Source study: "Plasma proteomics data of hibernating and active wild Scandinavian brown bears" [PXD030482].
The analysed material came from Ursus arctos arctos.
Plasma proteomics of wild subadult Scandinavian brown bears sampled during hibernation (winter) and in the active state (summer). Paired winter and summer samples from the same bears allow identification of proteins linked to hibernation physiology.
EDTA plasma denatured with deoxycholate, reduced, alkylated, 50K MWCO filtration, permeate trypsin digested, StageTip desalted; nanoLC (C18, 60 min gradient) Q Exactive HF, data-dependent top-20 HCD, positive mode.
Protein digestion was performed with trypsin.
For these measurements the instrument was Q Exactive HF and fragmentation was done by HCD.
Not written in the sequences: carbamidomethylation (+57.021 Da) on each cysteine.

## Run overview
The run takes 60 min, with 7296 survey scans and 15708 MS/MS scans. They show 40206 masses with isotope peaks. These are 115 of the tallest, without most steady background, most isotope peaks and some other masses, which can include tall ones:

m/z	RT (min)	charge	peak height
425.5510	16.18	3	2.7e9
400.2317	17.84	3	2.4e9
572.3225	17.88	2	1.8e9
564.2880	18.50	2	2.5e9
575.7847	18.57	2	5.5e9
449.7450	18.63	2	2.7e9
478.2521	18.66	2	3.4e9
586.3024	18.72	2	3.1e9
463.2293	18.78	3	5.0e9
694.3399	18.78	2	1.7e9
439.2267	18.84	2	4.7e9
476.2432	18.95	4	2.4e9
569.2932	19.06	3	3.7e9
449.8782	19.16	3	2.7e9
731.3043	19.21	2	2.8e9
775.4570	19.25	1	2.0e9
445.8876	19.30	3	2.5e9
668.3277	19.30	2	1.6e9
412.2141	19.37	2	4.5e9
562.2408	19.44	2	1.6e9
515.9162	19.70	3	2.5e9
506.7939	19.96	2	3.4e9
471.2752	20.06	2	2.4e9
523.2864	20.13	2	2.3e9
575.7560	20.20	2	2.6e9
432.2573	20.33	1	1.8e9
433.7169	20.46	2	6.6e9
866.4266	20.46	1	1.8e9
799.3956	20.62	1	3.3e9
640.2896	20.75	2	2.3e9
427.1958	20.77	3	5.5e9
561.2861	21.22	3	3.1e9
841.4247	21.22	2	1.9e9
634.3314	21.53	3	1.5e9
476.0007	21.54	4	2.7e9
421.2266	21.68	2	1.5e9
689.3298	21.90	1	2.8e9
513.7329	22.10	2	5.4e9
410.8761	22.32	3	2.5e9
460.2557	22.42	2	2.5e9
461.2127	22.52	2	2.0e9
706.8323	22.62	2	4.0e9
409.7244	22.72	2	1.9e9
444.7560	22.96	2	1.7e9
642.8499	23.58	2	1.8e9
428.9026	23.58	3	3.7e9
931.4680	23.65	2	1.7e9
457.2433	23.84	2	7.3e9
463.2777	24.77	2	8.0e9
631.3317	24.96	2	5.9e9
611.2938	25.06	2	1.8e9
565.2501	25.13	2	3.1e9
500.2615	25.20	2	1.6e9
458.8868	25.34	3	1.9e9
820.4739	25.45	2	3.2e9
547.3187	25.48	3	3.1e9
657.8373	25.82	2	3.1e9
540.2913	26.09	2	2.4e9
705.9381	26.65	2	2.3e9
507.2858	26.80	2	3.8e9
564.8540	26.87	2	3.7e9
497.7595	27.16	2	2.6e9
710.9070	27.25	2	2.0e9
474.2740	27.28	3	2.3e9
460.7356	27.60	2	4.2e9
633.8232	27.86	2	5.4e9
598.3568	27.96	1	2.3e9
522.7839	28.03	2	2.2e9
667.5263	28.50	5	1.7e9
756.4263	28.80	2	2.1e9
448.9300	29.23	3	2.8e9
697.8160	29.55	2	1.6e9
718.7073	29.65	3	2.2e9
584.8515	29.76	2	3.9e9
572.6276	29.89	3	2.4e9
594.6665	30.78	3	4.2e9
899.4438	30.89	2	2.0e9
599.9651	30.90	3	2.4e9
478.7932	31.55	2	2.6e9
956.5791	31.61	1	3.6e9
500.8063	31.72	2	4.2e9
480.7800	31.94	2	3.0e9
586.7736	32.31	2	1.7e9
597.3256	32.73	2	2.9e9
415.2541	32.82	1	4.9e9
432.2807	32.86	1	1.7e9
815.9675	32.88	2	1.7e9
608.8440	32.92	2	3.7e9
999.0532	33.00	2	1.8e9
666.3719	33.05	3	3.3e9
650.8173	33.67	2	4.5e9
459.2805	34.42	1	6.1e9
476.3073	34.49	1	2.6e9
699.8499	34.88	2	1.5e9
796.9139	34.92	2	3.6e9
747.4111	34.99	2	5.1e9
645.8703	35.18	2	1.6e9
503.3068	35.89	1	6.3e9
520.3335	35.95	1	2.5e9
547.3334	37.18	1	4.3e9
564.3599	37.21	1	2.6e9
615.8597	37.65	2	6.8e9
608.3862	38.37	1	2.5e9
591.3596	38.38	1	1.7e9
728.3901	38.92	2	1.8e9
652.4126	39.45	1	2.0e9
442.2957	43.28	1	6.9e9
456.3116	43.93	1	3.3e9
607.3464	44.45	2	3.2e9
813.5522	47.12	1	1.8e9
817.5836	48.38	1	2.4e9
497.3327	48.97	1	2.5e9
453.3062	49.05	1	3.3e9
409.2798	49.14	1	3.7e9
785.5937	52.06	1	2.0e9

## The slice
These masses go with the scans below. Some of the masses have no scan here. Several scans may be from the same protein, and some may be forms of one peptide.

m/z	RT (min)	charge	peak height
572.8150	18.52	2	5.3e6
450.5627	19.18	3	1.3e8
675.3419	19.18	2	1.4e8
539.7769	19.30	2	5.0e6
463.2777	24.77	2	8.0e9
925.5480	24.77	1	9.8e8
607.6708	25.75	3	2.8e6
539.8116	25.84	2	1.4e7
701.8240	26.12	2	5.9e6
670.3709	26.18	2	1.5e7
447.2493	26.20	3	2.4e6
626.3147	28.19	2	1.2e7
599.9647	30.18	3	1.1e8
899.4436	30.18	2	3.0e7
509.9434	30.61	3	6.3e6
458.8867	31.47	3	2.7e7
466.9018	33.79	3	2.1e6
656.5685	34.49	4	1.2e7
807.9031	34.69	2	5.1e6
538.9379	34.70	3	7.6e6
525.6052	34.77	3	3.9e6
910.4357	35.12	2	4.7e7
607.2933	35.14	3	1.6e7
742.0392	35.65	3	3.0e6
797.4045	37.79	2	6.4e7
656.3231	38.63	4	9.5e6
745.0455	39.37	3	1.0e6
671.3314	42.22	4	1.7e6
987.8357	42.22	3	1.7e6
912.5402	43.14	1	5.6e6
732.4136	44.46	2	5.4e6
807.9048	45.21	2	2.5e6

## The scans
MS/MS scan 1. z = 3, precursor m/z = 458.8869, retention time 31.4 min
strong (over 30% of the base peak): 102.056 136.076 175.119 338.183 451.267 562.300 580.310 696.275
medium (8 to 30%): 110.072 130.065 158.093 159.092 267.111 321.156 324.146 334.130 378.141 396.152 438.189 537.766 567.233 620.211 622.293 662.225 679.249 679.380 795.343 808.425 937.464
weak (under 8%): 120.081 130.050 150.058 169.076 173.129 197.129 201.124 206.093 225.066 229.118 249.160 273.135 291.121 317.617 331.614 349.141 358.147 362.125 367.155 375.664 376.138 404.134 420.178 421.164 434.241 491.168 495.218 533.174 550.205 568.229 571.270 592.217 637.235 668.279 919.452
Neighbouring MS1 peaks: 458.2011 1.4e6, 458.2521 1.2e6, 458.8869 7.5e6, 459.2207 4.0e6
Fragment assignments: 102.056 imm(E); 110.072 imm(H); 136.076 imm(Y); 158.093 y1-NH3; 159.092 imm(W); 175.119 y1; 201.124 internal EV-CO; 229.118 internal EV; 267.111 internal HE; 273.135 a2; 321.156 y2-NH3; 324.146 internal WH; 338.183 y2; 378.141 internal HEE-H2O; 396.152 internal HEE; 420.178 b3-H2O; 421.164 b3-NH3; 434.241 y3-NH3; 438.189 b3; 451.267 y3; 495.218 internal HEEV; 537.766 y8²⁺; 550.205 b4-NH3; 562.300 y4-H2O; 567.233 b4; 580.310 y4; 622.293 y9-NH3²⁺; 668.279 a5; 679.249 b5-NH3; 679.380 y5; 696.275 b5; 795.343 b6; 808.425 y6; 919.452 y7-H2O; 937.464 y7
Best candidate: NWHEEVELYR
How sure: 99%

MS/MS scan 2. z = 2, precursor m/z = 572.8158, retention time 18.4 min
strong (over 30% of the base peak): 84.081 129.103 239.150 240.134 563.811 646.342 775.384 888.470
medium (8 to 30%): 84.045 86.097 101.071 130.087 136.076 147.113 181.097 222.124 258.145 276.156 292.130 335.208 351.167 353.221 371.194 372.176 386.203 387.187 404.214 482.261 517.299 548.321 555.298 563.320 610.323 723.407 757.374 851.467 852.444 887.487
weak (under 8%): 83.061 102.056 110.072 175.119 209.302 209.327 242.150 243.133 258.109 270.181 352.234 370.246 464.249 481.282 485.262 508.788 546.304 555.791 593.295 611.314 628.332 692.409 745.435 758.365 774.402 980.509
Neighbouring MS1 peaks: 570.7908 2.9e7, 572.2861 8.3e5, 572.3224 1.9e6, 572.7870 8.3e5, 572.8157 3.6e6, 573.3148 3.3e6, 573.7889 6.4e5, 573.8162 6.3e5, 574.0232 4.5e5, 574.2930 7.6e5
Fragment assignments: 84.045 imm(E-H2O); 84.081 imm(K-NH3); 86.097 imm(L/I); 101.071 a1; 102.056 imm(E); 129.103 y1-H2O; 130.087 y1-NH3; 147.113 y1; 239.150 b2-H2O; 240.134 b2-NH3; 242.150 internal LQ; 243.133 internal LQ(deam); 258.109 internal QE; 258.145 y2-H2O; 276.156 y2; 352.234 b3-H2O; 353.221 b3-NH3; 370.246 b3; 371.194 internal ELQ; 372.176 internal LQ(deam)E; 386.203 y3-H2O; 387.187 y3-NH3; 404.214 y3; 481.282 b4-H2O; 482.261 b4-NH3; 485.262 internal LQ(deam)EL; 508.788 y8²⁺; 517.299 y4; 563.811 prec-H2O²⁺; 610.323 b5-H2O; 628.332 b5; 646.342 y5; 723.407 b6-H2O; 757.374 y6-H2O; 758.365 y6-NH3; 775.384 y6; 851.467 b7-H2O; 852.444 b7-NH3; 888.470 y7; 980.509 b8-H2O
Best candidate: QKLQ(deam)ELQEK
How sure: 99%

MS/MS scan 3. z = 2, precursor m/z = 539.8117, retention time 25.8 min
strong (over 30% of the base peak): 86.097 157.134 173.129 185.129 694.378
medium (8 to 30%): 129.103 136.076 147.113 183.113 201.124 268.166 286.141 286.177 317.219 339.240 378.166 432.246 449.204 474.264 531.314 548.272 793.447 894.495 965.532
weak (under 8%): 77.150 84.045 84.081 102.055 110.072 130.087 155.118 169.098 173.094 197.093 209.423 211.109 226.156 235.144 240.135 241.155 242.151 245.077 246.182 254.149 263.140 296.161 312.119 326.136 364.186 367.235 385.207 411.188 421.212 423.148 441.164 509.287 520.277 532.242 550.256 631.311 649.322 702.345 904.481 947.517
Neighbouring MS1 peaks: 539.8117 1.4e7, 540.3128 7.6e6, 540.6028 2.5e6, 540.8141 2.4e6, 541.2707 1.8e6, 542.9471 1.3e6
Fragment assignments: 84.081 imm(K-NH3); 86.097 imm(L/I); 129.103 y1-H2O; 130.087 y1-NH3; 136.076 imm(Y); 147.113 y1; 157.134 a2; 173.094 internal AT; 173.129 internal TV-CO; 183.113 internal TV-H2O; 185.129 b2; 201.124 internal TV; 235.144 internal VY-CO; 246.182 y2; 263.140 internal VY; 268.166 b3-H2O; 286.141 internal VDA; 286.177 b3; 317.219 y3; 364.186 internal TVY; 367.235 b4-H2O; 378.166 internal YVD; 385.207 internal VDAV; 432.246 y4; 449.204 internal YVDA; 474.264 y9-H2O²⁺; 531.314 y5; 694.378 y6; 793.447 y7; 894.495 y8; 947.517 y9-H2O; 965.532 y9
Best candidate: LATVYVDAVK
How sure: 99%

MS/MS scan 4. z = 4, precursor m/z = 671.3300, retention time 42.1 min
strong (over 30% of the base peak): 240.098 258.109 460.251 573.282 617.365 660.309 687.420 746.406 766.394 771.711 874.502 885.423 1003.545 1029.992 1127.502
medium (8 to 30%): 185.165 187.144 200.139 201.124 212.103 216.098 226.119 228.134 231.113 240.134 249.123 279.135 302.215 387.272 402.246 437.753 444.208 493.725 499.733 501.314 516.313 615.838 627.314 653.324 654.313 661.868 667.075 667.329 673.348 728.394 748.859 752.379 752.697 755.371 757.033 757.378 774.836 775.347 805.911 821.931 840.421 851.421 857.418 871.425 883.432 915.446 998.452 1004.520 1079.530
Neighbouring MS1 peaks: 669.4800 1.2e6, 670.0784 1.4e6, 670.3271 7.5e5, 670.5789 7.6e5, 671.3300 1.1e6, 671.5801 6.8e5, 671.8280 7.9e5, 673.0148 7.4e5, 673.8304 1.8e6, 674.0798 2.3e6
Fragment assignments: 200.139 internal NL-CO; 201.124 internal VT; 228.134 internal NL; 240.098 b2-H2O; 258.109 b2; 387.272 y3; 437.753 y7²⁺; 516.313 y4; 615.838 y10²⁺; 617.365 y5; 653.324 y15³⁺; 667.075 prec-NH3⁴⁺; 667.329 prec-NH3⁴⁺ 13C; 673.348 y11²⁺; 728.394 y6-H2O; 746.406 y6; 752.379 y18³⁺; 757.378 y12-H2O²⁺; 766.394 y12²⁺; 874.502 y7; 915.446 y14²⁺; 1003.545 y8; 1029.992 y16²⁺; 1079.530 y17²⁺
Best candidate: EQIGPVTQEFWDNLEKETEVLR plus a sodium ion in place of a proton (+21.982 Da), site not determined
How sure: 90%

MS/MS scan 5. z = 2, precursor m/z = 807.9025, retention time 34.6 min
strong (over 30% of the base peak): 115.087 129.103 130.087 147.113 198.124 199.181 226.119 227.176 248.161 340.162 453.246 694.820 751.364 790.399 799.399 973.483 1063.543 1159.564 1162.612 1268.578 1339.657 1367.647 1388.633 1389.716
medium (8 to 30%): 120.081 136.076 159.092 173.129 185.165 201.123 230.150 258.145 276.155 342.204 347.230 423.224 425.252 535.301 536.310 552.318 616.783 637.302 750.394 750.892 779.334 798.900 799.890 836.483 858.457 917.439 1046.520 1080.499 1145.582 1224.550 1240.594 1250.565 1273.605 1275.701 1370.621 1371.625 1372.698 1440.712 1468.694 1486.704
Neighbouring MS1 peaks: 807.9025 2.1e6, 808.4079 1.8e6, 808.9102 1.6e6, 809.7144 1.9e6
Fragment assignments: 129.103 y1-H2O; 130.087 y1-NH3; 147.113 y1; 159.092 imm(W); 173.129 internal SL-CO; 199.181 a2; 201.123 internal SL; 227.176 b2; 230.150 y2-H2O; 248.161 y2; 342.204 b3; 347.230 y3; 637.302 y11²⁺; 694.820 y12²⁺; 751.364 y13²⁺; 779.334 b6; 798.900 prec-H2O²⁺; 799.399 prec-H2O²⁺ 13C; 973.483 y9; 1080.499 b9; 1159.564 y10; 1250.565 b11-H2O; 1268.578 b11; 1273.605 y11; 1339.657 a12; 1367.647 b12; 1370.621 y12-H2O; 1371.625 y12-H2O 13C; 1388.633 y12; 1468.694 b13
Best candidate: LLDNWDSLTSTVTK plus a sodium ion in place of a proton (+21.982 Da), site not determined
How sure: 90%

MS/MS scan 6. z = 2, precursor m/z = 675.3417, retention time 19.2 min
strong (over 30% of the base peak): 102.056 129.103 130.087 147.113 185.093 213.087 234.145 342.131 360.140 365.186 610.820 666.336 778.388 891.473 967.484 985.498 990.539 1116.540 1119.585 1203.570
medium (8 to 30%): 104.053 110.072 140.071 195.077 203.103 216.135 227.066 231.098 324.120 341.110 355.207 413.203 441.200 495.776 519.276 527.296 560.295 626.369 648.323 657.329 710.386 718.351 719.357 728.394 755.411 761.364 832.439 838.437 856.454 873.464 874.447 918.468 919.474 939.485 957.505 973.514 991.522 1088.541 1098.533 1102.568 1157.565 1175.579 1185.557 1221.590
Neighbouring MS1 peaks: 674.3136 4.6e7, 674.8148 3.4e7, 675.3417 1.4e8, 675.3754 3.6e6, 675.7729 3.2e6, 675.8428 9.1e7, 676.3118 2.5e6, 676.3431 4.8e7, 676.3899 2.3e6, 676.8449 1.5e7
Fragment assignments: 102.056 a1; 104.053 imm(M); 129.103 y1-H2O; 130.087 y1-NH3; 147.113 y1; 203.103 a2; 213.087 b2-H2O; 216.135 y2-H2O; 231.098 b2; 234.145 y2; 342.131 b3-H2O; 360.140 b3; 365.186 y3; 441.200 b4-H2O; 495.776 y8²⁺; 527.296 internal LRQE; 560.295 y9²⁺; 610.820 y10²⁺; 666.336 prec-H2O²⁺; 710.386 b6-H2O; 728.394 b6; 761.364 y6-NH3; 778.388 y6; 838.437 b7-H2O; 856.454 b7; 873.464 y7-H2O; 874.447 y7-NH3; 891.473 y7; 957.505 a8; 967.484 b8-H2O; 973.514 y8-NH3; 985.498 b8; 990.539 y8; 1088.541 a9; 1098.533 b9-H2O; 1102.568 y9-NH3; 1116.540 b9; 1119.585 y9; 1175.579 a10; 1185.557 b10-H2O; 1203.570 b10
Best candidate: ETEVLRQEMSK
How sure: 99%

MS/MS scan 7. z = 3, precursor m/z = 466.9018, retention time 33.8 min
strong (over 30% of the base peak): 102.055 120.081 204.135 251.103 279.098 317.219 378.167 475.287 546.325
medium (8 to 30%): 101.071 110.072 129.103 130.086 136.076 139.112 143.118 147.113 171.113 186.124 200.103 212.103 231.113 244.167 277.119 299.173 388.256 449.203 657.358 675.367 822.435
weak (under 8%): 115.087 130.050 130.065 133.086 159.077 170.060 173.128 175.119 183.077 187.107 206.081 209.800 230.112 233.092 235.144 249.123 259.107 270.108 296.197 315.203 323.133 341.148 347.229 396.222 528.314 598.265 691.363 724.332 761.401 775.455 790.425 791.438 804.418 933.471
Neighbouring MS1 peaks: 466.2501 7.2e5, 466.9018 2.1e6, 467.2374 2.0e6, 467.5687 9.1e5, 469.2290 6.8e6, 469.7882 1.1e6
Fragment assignments: 101.071 imm(Q); 102.055 imm(E); 120.081 imm(F); 129.103 y1-H2O; 130.086 y1-NH3; 136.076 imm(Y); 143.118 internal VA-CO; 147.113 y1; 159.077 internal AS; 171.113 internal VA; 186.124 y2-H2O; 187.107 y2-NH3; 200.103 internal AQ; 204.135 y2; 212.103 internal ASA-H2O; 230.112 internal ASA; 249.123 internal FE-CO; 251.103 a2; 259.107 internal FE-H2O; 277.119 internal FE; 279.098 b2; 299.173 internal VAQ; 317.219 y3; 378.167 b3; 388.256 y4; 449.203 b4; 475.287 y5; 528.314 y6-H2O; 546.325 y6; 657.358 y7-H2O; 675.367 y7; 724.332 b6; 822.435 y8; 933.471 y9-NH3
Best candidate: DYVAQFEASALGK
How sure: 99%

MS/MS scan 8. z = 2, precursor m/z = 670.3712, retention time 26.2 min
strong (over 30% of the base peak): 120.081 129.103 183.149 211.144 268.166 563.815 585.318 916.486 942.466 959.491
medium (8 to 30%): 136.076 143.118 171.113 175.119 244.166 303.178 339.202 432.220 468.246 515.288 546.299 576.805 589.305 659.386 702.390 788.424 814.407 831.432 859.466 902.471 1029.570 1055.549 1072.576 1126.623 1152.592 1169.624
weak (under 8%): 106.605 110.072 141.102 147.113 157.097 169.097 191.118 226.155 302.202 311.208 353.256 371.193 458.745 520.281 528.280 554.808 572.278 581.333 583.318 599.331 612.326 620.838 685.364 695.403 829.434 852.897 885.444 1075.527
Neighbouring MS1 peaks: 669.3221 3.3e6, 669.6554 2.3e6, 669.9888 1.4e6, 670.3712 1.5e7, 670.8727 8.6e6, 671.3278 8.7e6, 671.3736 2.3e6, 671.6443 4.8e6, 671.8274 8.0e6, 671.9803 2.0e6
Fragment assignments: 141.102 internal AP-CO; 143.118 a2; 169.097 internal AP; 171.113 b2; 175.119 y1; 183.149 internal PL-CO; 211.144 internal PL; 268.166 b3; 303.178 y3; 339.202 internal APLG; 371.193 internal LGAE; 432.220 y4; 468.246 internal PLGAE; 528.280 y10-NH3²⁺; 572.278 y5-NH3; 576.805 y11-NH3²⁺; 581.333 internal PLGAEL; 583.318 b12²⁺; 585.318 y11²⁺; 589.305 y5; 612.326 y12-NH3²⁺; 620.838 y12²⁺; 685.364 y6-NH3; 702.390 y6; 814.407 y7-NH3; 831.432 y7; 885.444 y8-NH3; 902.471 y8; 942.466 y9-NH3; 959.491 y9; 1055.549 y10-NH3; 1072.576 y10; 1152.592 y11-NH3; 1169.624 y11
Best candidate: VAPLGAELR(cit)EGAR
How sure: 90%

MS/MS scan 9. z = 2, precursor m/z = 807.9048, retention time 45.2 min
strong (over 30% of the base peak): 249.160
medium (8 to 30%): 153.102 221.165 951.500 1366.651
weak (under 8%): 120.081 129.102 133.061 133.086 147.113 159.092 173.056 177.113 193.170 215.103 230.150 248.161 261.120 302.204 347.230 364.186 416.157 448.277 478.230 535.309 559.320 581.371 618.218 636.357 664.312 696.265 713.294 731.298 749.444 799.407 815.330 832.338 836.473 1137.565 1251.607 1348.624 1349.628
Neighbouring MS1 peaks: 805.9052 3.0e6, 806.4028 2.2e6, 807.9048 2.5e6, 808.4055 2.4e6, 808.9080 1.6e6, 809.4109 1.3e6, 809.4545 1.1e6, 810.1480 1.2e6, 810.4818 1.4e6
Fragment assignments: no ion series assigned
Best candidate: not identified

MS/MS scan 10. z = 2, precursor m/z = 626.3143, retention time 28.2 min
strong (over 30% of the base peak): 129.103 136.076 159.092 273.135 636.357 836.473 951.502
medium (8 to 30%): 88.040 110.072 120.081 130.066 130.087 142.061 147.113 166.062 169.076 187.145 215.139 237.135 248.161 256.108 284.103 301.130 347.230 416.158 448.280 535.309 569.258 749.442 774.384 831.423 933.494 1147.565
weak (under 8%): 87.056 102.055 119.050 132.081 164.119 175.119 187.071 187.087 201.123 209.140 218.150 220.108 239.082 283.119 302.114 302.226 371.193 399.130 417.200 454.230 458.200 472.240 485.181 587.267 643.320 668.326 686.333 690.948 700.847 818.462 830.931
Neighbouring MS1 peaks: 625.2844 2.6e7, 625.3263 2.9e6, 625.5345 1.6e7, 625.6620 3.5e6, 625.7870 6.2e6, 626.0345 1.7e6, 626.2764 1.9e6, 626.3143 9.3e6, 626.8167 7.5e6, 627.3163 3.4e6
Compared with scan 5, the neutral mass is about 363.18 Da lighter. The peaks in common include scan 5's y1, y2 and y3. Moved by the same mass: that scan's b6 to 416.158 (b3 here).
Fragment assignments: 87.056 a1; 88.040 imm(D); 129.103 y1-H2O; 130.087 y1-NH3; 147.113 y1; 159.092 imm(W); 187.145 internal LT-CO; 201.123 internal SL; 215.139 internal LT; 248.161 y2; 273.135 a2; 283.119 b2-H2O; 284.103 b2-NH3; 301.130 b2; 302.114 internal WD; 347.230 y3; 399.130 b3-NH3; 416.158 b3; 417.200 internal DSLT; 448.280 y4; 485.181 b4-H2O; 535.309 y5; 636.357 y6; 749.442 y7; 818.462 y8-H2O; 836.473 y8; 933.494 y9-H2O; 951.502 y9
Best candidate: NWDSLTSTVTK
How sure: 99%

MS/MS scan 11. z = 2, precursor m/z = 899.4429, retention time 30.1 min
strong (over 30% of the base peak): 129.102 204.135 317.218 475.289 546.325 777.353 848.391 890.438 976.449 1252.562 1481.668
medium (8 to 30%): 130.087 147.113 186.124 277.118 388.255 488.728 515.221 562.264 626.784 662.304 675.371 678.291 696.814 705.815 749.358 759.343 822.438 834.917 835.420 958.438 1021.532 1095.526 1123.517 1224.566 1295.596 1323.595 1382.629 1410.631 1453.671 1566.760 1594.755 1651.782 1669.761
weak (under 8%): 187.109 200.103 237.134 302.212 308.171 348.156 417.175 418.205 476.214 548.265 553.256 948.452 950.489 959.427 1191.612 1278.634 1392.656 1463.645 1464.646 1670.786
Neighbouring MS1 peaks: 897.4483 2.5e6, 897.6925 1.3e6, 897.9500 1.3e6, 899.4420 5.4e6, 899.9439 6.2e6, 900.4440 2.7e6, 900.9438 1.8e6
Against scan 7, this peptide measures about 399.19 Da heavier. Shared peaks include that scan's y1, y2, y3, y4, y5, y6, y7 and y8. Moved by the same mass: that scan's b2 to 678.291 (b6 here), b3 to 777.353 (b7 here), b4 to 848.391 (b8 here), b6 to 1123.517 (b10 here).
Fragment assignments: 129.102 y1-H2O; 130.087 y1-NH3; 147.113 y1; 186.124 y2-H2O; 187.109 y2-NH3; 200.103 internal AQ; 204.135 y2; 277.118 internal FE; 317.218 y3; 348.156 internal FEA; 388.255 y4; 475.289 y5; 476.214 internal AQFE; 488.728 b9²⁺; 515.221 b5; 546.325 y6; 553.256 b10-H2O²⁺; 562.264 b10²⁺; 626.784 b11²⁺; 662.304 b12²⁺; 675.371 y7; 678.291 b6; 696.814 b13-H2O²⁺; 705.815 b13²⁺; 749.358 a7; 759.343 b7-H2O; 777.353 b7; 822.438 y8; 834.917 y16²⁺; 835.420 y16²⁺ 13C; 848.391 b8; 890.438 prec-H2O²⁺; 948.452 a9; 950.489 y9; 958.438 b9-H2O; 959.427 b9-NH3; 976.449 b9; 1021.532 y10; 1095.526 a10; 1123.517 b10; 1224.566 a11; 1252.562 b11; 1295.596 a12; 1323.595 b12; 1382.629 a13; 1410.631 b13; 1453.671 a14; 1463.645 b14-H2O; 1464.646 b14-NH3; 1481.668 b14; 1566.760 a15; 1594.755 b15; 1651.782 b16
Best candidate: EGGRDYVAQFEASALGK
How sure: 99%

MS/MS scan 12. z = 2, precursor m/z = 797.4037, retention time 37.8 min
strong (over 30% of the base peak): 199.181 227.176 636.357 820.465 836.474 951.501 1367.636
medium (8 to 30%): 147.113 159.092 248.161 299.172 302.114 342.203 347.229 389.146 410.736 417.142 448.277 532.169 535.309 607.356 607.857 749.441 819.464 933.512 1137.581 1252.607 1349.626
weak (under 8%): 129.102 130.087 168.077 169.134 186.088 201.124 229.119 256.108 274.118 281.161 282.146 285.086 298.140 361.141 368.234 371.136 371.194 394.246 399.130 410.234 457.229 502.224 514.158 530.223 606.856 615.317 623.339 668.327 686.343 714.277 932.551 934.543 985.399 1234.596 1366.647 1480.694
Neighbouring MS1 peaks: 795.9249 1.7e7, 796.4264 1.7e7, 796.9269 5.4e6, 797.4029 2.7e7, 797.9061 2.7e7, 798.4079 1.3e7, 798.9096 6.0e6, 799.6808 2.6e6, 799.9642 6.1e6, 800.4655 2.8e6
Against scan 5, the neutral mass is about 21.00 Da lighter. Shared peaks include that scan's b2, b3, y1, y2 and y3. Shifted by that mass: that scan's y11 to 1252.607, y12 to 1367.636.
Fragment assignments: 129.102 y1-H2O; 130.087 y1-NH3; 147.113 y1; 159.092 imm(W); 199.181 a2; 201.124 internal SL; 227.176 b2; 229.119 internal LD; 248.161 y2; 274.118 internal N(deam)W-CO; 302.114 internal N(deam)W; 342.203 b3; 347.229 y3; 371.136 internal WDS-H2O; 389.146 internal WDS; 417.142 internal DN(deam)W; 448.277 y4; 457.229 b4; 530.223 internal LDN(deam)W; 532.169 internal DN(deam)WD; 535.309 y5; 636.357 y6; 749.441 y7; 836.474 y8; 951.501 y9; 1137.581 y10; 1234.596 y11-H2O; 1252.607 y11; 1349.626 y12-H2O; 1367.636 y12
Best candidate: LLDN(deam)WDSLTSTVTK
How sure: 99%

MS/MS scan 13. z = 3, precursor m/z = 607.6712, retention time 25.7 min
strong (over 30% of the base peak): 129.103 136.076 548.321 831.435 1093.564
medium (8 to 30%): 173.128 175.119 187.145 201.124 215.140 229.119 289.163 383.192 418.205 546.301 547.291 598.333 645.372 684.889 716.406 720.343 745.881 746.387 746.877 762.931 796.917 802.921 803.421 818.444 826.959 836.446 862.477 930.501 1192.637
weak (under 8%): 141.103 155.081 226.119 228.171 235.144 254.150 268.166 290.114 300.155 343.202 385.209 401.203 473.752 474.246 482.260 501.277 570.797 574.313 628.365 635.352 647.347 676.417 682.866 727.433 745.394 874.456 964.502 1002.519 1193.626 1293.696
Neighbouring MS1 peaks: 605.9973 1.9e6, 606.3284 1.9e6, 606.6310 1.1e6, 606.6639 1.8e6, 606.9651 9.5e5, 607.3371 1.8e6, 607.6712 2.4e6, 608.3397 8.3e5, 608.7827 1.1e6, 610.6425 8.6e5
Fragment assignments: 136.076 imm(Y); 173.128 internal TV-CO; 175.119 y1; 201.124 internal TV; 228.171 b2; 229.119 internal DL; 289.163 y3; 300.155 internal DLA; 343.202 b3; 385.209 internal VDAV; 401.203 internal DLAT; 418.205 y4; 546.301 y5; 547.291 y10²⁺; 574.313 y16³⁺; 628.365 b6; 645.372 y6; 647.347 y12²⁺; 682.866 y13²⁺; 716.406 y7; 727.433 b7; 796.917 y15²⁺; 831.435 y8; 930.501 y9; 1093.564 y10; 1192.637 y11; 1293.696 y12
Best candidate: VKDLATVYVDAVKEGGR with an M+1 precursor
How sure: 99%

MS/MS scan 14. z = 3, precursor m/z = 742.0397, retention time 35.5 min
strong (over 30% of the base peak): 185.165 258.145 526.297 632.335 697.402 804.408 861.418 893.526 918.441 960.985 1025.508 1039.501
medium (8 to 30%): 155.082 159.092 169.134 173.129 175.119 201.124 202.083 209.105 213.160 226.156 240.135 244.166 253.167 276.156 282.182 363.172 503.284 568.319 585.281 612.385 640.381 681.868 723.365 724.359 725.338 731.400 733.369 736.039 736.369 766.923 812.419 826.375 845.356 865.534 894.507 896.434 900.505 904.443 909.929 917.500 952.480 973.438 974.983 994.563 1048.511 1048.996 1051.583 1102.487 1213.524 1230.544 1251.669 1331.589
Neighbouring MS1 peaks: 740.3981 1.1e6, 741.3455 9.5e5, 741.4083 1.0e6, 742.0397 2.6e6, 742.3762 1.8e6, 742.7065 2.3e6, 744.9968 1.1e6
Fragment assignments: no ion series assigned
Best candidate: not identified

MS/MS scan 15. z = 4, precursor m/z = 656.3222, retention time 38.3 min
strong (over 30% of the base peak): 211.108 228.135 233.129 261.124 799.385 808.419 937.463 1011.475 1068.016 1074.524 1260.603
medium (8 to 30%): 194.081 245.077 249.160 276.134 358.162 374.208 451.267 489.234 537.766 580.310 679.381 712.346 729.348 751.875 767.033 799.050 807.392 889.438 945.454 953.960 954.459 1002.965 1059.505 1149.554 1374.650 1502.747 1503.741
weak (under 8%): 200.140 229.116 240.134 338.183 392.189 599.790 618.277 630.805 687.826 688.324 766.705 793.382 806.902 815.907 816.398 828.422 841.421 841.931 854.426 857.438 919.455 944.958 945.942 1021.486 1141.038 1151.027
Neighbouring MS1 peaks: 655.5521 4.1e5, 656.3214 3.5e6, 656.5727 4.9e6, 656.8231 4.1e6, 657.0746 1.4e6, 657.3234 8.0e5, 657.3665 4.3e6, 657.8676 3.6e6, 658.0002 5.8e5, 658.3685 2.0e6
Against scan 1, this peptide measures about 1247.62 Da heavier. The peaks in common include that scan's y2, y3, y4, y5, y6, y7 and y8²⁺.
Fragment assignments: 200.140 a2; 211.108 b2-NH3; 228.135 b2; 233.129 internal PY-CO; 245.077 internal DE; 261.124 internal PY; 276.134 internal FQ; 338.183 y2; 358.162 internal LDE; 374.208 internal PYL; 451.267 y3; 489.234 internal PYLD; 537.766 y8²⁺; 580.310 y4; 618.277 internal PYLDE; 630.805 y9²⁺; 679.381 y5; 687.826 y10²⁺; 688.324 y10²⁺ 13C; 712.346 y16³⁺; 751.875 y11²⁺; 766.705 y17³⁺; 767.033 y17³⁺ 13C; 799.050 y18³⁺; 799.385 y18³⁺ 13C; 806.902 y12-H2O²⁺; 807.392 y12-NH3²⁺; 808.419 y6; 815.907 y12²⁺; 889.438 y13²⁺; 919.455 y7-H2O; 937.463 y7; 944.958 y14-H2O²⁺; 945.454 y14-NH3²⁺; 953.960 y14²⁺; 954.459 y14²⁺ 13C; 1002.965 y15-NH3²⁺; 1011.475 y15²⁺; 1059.505 y16-NH3²⁺; 1068.016 y16²⁺; 1074.524 y8; 1141.038 y17-NH3²⁺; 1149.554 y17²⁺; 1260.603 y9; 1374.650 y10; 1502.747 y11; 1503.741 y11 13C
Best candidate: VQPYLDEFQKNWHEEVELYR
How sure: 99%

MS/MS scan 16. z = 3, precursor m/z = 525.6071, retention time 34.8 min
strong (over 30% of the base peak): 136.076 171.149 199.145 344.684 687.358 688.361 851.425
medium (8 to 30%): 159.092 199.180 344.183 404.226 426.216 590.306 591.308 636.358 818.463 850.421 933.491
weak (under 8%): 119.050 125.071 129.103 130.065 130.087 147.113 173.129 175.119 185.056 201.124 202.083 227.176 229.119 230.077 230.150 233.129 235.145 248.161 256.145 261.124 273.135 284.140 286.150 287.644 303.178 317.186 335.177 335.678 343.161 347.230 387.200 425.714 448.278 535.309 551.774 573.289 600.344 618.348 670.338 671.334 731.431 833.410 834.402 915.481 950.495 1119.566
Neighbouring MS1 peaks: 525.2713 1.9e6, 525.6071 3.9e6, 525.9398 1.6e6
Fragment assignments: no ion series assigned
Best candidate: no reliable match

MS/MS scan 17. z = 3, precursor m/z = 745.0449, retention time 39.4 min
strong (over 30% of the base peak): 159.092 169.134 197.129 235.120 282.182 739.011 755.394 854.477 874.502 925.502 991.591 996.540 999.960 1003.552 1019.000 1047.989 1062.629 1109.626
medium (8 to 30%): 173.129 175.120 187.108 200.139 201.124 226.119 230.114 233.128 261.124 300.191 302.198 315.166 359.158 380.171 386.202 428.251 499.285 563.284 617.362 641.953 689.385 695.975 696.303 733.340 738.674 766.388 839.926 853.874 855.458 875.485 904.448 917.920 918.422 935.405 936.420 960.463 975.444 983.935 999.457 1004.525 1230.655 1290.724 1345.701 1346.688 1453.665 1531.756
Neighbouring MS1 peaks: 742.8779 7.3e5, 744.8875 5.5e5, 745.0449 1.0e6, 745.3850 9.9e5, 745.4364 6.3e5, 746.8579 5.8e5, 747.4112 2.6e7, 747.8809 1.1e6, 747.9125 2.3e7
Relative to scan 4, the neutral mass is about 449.18 Da lighter. Recurring here: scan 4's y5, y7, y8 and y12²⁺.
Fragment assignments: 159.092 imm(W); 169.134 a2; 175.120 y1; 197.129 b2; 359.158 internal TQE; 499.285 y4-NH3; 617.362 y5; 766.388 y12²⁺; 839.926 y13²⁺; 874.502 y7; 904.448 y14²⁺; 1003.552 y8; 1019.000 y16²⁺; 1230.655 y10; 1345.701 y11; 1531.756 y12
Best candidate: PVTQEFWDNLEKETEVLR
How sure: 99%

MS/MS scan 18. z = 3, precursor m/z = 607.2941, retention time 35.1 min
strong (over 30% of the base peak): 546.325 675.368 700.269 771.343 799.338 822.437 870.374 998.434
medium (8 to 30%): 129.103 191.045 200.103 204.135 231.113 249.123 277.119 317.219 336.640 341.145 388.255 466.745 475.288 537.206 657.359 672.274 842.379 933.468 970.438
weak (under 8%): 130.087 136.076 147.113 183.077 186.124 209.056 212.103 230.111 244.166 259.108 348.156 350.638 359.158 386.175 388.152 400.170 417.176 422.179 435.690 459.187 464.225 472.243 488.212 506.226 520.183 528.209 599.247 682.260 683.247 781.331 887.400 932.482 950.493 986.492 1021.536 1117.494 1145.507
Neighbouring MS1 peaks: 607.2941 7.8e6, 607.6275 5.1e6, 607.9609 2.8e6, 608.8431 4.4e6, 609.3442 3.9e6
Against scan 11, this peptide measures about 21.99 Da heavier. The peaks in common include scan 11's y3, y4, y5, y6, y7, y8, y9 and y10. Shifted by that mass: scan 11's b5 to 537.206, b6 to 700.269, b7 to 799.338, b8 to 870.374, b9 to 998.434.
Fragment assignments: 129.103 y1-H2O; 130.087 y1-NH3; 136.076 imm(Y); 147.113 y1; 186.124 y2-H2O; 191.045 b2-H2O; 200.103 internal AQ; 204.135 y2; 209.056 b2; 249.123 internal FE-CO; 259.108 internal FE-H2O; 277.119 internal FE; 317.219 y3; 348.156 internal FEA; 350.638 b6²⁺; 359.158 internal EASA; 388.255 y4; 400.170 b7²⁺; 422.179 b4; 435.690 b8²⁺; 466.745 y9-H2O²⁺; 475.288 y5; 520.183 b5-NH3; 537.206 b5; 546.325 y6; 657.359 y7-H2O; 672.274 a6; 675.368 y7; 682.260 b6-H2O; 683.247 b6-NH3; 700.269 b6; 771.343 a7; 781.331 b7-H2O; 799.338 b7; 822.437 y8; 842.379 a8; 870.374 b8; 932.482 y9-H2O; 933.468 y9-NH3; 950.493 y9; 970.438 a9; 998.434 b9; 1021.536 y10; 1145.507 b10
Best candidate: EGGRDYVAQFEASALGK and a sodium ion in place of a proton (+21.982 Da), position not fixed by the fragments
How sure: 90%

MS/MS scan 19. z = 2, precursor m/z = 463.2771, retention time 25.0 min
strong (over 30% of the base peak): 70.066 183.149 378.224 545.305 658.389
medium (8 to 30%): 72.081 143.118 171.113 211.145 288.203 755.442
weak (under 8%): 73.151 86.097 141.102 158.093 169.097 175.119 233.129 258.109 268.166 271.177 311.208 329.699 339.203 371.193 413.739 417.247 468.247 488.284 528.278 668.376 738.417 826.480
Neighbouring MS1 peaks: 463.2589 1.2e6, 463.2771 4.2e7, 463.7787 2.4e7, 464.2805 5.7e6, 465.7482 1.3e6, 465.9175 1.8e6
Relative to scan 8, this peptide measures about 414.19 Da lighter. Recurring here: scan 8's b2, b3 and y1. Shifted by that mass: scan 8's y6 to 288.203 (y2 here), y7 to 417.247 (y3 here), y8 to 488.284 (y4 here), y9 to 545.305 (y5 here), y10 to 658.389 (y6 here).
Fragment assignments: 70.066 imm(P); 72.081 imm(V); 86.097 imm(L/I); 141.102 internal AP-CO; 143.118 a2; 158.093 y1-NH3; 169.097 internal AP; 171.113 b2; 175.119 y1; 183.149 internal PL-CO; 211.145 internal PL; 258.109 internal GAE; 268.166 b3; 271.177 y2-NH3; 288.203 y2; 329.699 y6²⁺; 339.203 internal APLG; 371.193 internal LGAE; 378.224 y7²⁺; 413.739 y8²⁺; 417.247 y3; 468.247 internal PLGAE; 488.284 y4; 528.278 y5-NH3; 545.305 y5; 658.389 y6; 738.417 y7-NH3; 755.442 y7; 826.480 y8
Best candidate: VAPLGAELR
How sure: 99%

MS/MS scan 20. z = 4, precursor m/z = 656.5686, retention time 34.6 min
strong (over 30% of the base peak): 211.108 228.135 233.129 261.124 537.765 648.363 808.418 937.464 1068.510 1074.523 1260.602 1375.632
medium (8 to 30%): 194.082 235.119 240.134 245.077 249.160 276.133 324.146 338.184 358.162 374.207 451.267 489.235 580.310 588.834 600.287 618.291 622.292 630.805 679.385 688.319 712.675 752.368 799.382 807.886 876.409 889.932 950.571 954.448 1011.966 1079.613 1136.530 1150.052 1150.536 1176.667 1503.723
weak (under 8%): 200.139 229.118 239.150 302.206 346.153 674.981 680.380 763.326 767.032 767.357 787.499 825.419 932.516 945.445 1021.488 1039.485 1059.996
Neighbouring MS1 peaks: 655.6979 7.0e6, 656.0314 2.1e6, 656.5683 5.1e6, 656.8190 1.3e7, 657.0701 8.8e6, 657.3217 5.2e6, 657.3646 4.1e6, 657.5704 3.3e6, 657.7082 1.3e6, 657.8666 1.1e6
Compared with scan 15, this peptide measures about 0.99 Da heavier. Recurring here: scan 15's y4, y5, y6, y7, y8, y8²⁺, y9 and y9²⁺. Shifted by that mass, divided by the ion's charge: that scan's y10 to 1375.632, y10²⁺ to 688.319, y11 to 1503.723, y11²⁺ to 752.368, y13²⁺ to 889.932.
Fragment assignments: 200.139 a2; 211.108 b2-NH3; 228.135 b2; 229.118 internal LD; 233.129 internal PY-CO; 245.077 internal DE; 261.124 internal PY; 276.133 internal FQ; 324.146 internal WH; 338.184 y2; 358.162 internal LDE; 374.207 internal PYL; 451.267 y3; 489.235 internal PYLD; 537.765 y8²⁺; 580.310 y4; 622.292 y9-NH3²⁺; 630.805 y9²⁺; 674.981 y15³⁺; 679.385 y5; 688.319 y10²⁺; 712.675 y16³⁺; 752.368 y11²⁺; 767.032 y17³⁺; 799.382 y18³⁺; 807.886 y12-NH3²⁺; 808.418 y6; 889.932 y13²⁺; 937.464 y7; 945.445 y14-H2O²⁺; 954.448 y14²⁺; 1011.966 y15²⁺; 1059.996 y16-NH3²⁺; 1068.510 y16²⁺; 1074.523 y8; 1260.602 y9; 1375.632 y10; 1503.723 y11
Best candidate: VQPYLDEFQKN(deam)WHEEVELYR
How sure: 99%

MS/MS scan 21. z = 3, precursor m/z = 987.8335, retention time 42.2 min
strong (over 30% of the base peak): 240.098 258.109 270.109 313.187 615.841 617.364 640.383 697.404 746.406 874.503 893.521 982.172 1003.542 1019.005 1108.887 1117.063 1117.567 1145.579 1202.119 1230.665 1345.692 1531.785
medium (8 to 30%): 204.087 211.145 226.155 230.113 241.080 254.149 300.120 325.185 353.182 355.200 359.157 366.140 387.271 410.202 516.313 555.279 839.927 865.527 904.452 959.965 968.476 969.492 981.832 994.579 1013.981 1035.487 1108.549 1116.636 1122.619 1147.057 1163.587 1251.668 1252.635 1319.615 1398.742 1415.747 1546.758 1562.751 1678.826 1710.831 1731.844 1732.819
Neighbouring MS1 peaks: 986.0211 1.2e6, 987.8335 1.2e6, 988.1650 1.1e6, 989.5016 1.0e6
Compared with scan 17, the neutral mass is about 728.37 Da heavier. Shared peaks include that scan's y5, y7, y8, y10 and y11.
Fragment assignments: 254.149 internal GPV; 355.200 internal GPVT; 359.157 internal TQE; 387.271 y3; 516.313 y4; 555.279 internal PVTQE; 615.841 y10²⁺; 617.364 y5; 640.383 b5; 697.404 b6; 746.406 y6; 865.527 a8; 874.503 y7; 893.521 b8; 981.832 prec-H2O³⁺; 982.172 prec-NH3³⁺; 994.579 b9; 1003.542 y8; 1035.487 b17-H2O²⁺; 1108.549 b18²⁺; 1116.636 y9; 1122.619 b10; 1230.665 y10; 1251.668 b11; 1345.692 y11; 1398.742 b12; 1546.758 y12-NH3; 1710.831 y13; 1731.844 b14
Best candidate: LREQIGPVTQEFW(diox)DNLEKETEVLR
How sure: 90%

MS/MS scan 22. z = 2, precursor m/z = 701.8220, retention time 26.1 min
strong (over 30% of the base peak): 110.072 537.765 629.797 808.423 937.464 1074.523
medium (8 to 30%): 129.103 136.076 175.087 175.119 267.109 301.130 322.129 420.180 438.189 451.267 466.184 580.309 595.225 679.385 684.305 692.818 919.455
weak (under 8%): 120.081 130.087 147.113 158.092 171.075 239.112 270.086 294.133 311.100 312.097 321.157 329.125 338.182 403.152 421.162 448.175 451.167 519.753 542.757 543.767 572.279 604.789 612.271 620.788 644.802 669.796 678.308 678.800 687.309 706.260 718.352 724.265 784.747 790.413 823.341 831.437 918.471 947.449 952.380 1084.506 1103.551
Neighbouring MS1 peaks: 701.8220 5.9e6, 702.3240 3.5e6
Compared with scan 1, the neutral mass is about 27.99 Da heavier. The peaks in common include that scan's y1, y2, y3, y4, y5, y6, y7 and y8²⁺. Shifted by that mass: that scan's b3 to 466.184, b4 to 595.225, b5 to 724.265, b6 to 823.341.
Fragment assignments: 110.072 imm(H); 136.076 imm(Y); 158.092 y1-NH3; 175.119 y1; 239.112 internal HE-CO; 267.109 internal HE; 301.130 a2; 312.097 b2-NH3; 321.157 y2-NH3; 329.125 b2; 338.182 y2; 438.189 a3; 448.175 b3-H2O; 451.267 y3; 466.184 b3; 537.765 y8²⁺; 580.309 y4; 595.225 b4; 679.385 y5; 692.818 prec-H2O²⁺; 706.260 b5-H2O; 724.265 b5; 790.413 y6-H2O; 808.423 y6; 823.341 b6; 919.455 y7-H2O; 937.464 y7; 952.380 b7; 1074.523 y8
Best candidate: (fo)-NWHEEVELYR
How sure: 60%

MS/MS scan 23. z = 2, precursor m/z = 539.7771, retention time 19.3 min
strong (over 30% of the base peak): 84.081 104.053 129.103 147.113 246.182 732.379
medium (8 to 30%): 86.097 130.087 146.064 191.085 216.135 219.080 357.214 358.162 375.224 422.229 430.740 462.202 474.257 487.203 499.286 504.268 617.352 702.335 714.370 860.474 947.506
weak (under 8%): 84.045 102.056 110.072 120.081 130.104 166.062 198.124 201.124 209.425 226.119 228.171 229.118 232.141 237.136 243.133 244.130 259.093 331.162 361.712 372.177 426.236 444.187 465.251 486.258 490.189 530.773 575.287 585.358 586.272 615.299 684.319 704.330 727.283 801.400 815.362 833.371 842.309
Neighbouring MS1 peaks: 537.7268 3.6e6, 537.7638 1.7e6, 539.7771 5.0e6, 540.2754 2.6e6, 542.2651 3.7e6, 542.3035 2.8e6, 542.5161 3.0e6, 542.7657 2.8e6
Fragment assignments: 84.045 imm(E-H2O); 84.081 imm(K-NH3); 86.097 imm(L/I); 102.056 imm(E); 104.053 imm(M); 129.103 y1-H2O; 130.087 y1-NH3; 130.104 y1-H2O 13C; 147.113 y1; 191.085 a2; 198.124 internal SK-H2O; 201.124 internal DL-CO; 216.135 internal SK; 219.080 b2; 228.171 y2-H2O; 229.118 internal DL; 243.133 internal LE; 244.130 internal KD; 246.182 y2; 259.093 internal EE; 331.162 internal SKD; 357.214 y3-H2O; 358.162 internal DLE; 372.177 internal LEE; 375.224 y3; 422.229 y7-NH3²⁺; 430.740 y7²⁺; 444.187 b4-H2O; 462.202 b4; 465.251 y8-H2O²⁺; 474.257 y8²⁺; 486.258 y4-H2O; 487.203 internal DLEE; 504.268 y4; 530.773 prec-H2O²⁺; 575.287 b5; 617.352 y5; 704.330 b6; 714.370 y6-H2O; 732.379 y6; 815.362 b7-H2O; 833.371 b7; 860.474 y7; 947.506 y8
Best candidate: MSKDLEEVK
How sure: 99%

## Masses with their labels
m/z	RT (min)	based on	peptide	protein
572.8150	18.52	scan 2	QKLQ(deam)ELQEK	APOA1
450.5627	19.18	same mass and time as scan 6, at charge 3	ETEVLRQEMSK	APOA1
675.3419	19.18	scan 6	ETEVLRQEMSK	APOA1
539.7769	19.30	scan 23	MSKDLEEVK	APOA1
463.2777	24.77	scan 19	VAPLGAELR	APOA1
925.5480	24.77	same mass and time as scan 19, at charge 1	VAPLGAELR	APOA1
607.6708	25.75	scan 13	VKDLATVYVDAVKEGGR with an M+1 precursor	APOA1
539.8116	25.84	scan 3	LATVYVDAVK	APOA1
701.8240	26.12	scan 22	(fo)-NWHEEVELYR (uncertain)	APOA1, if the peptide is right
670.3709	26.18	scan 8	VAPLGAELR(cit)EGAR	APOA1
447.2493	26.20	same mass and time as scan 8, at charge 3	VAPLGAELR(cit)EGAR	APOA1
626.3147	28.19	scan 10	NWDSLTSTVTK	APOA1
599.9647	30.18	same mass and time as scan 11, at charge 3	EGGRDYVAQFEASALGK	APOA1
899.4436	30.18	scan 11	EGGRDYVAQFEASALGK	APOA1
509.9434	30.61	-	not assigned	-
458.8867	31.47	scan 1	NWHEEVELYR	APOA1
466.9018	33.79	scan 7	DYVAQFEASALGK	APOA1
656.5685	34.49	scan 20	VQPYLDEFQKN(deam)WHEEVELYR	APOA1
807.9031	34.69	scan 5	LLDNWDSLTSTVTK with a sodium ion in place of a proton (+21.982 Da) (unlocalised)	APOA1
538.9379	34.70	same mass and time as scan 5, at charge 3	LLDNWDSLTSTVTK with a sodium ion in place of a proton (+21.982 Da); the site is not settled	APOA1
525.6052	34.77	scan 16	not assigned	-
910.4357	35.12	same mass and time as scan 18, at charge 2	EGGRDYVAQFEASALGK with a sodium ion in place of a proton (+21.982 Da); the site is not settled	APOA1
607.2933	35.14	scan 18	EGGRDYVAQFEASALGK with a sodium ion in place of a proton (+21.982 Da) (unlocalised)	APOA1
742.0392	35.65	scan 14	not assigned	-
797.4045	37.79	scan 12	LLDN(deam)WDSLTSTVTK	APOA1
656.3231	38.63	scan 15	VQPYLDEFQKNWHEEVELYR	APOA1
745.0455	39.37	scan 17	PVTQEFWDNLEKETEVLR	APOA1
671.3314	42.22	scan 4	EQIGPVTQEFWDNLEKETEVLR + a sodium ion in place of a proton (+21.982 Da) (site open)	APOA1
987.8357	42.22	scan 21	LREQIGPVTQEFW(diox)DNLEKETEVLR	APOA1
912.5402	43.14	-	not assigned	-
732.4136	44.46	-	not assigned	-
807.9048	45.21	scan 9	not assigned	-

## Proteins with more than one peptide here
- Scans 1, 2, 3, 4, 5, 6, 7, 8, 10, 11, 12, 13, 15, 17, 18, 19, 20, 21 and 23: 16 peptides of Apolipoprotein A-I (APOA1, A0A452S0P0, Ursus americanus). These scans cover residues 34-63, 69-117, 120-139 and 142-163 of its 266 residues. Scan 22 may belong here too.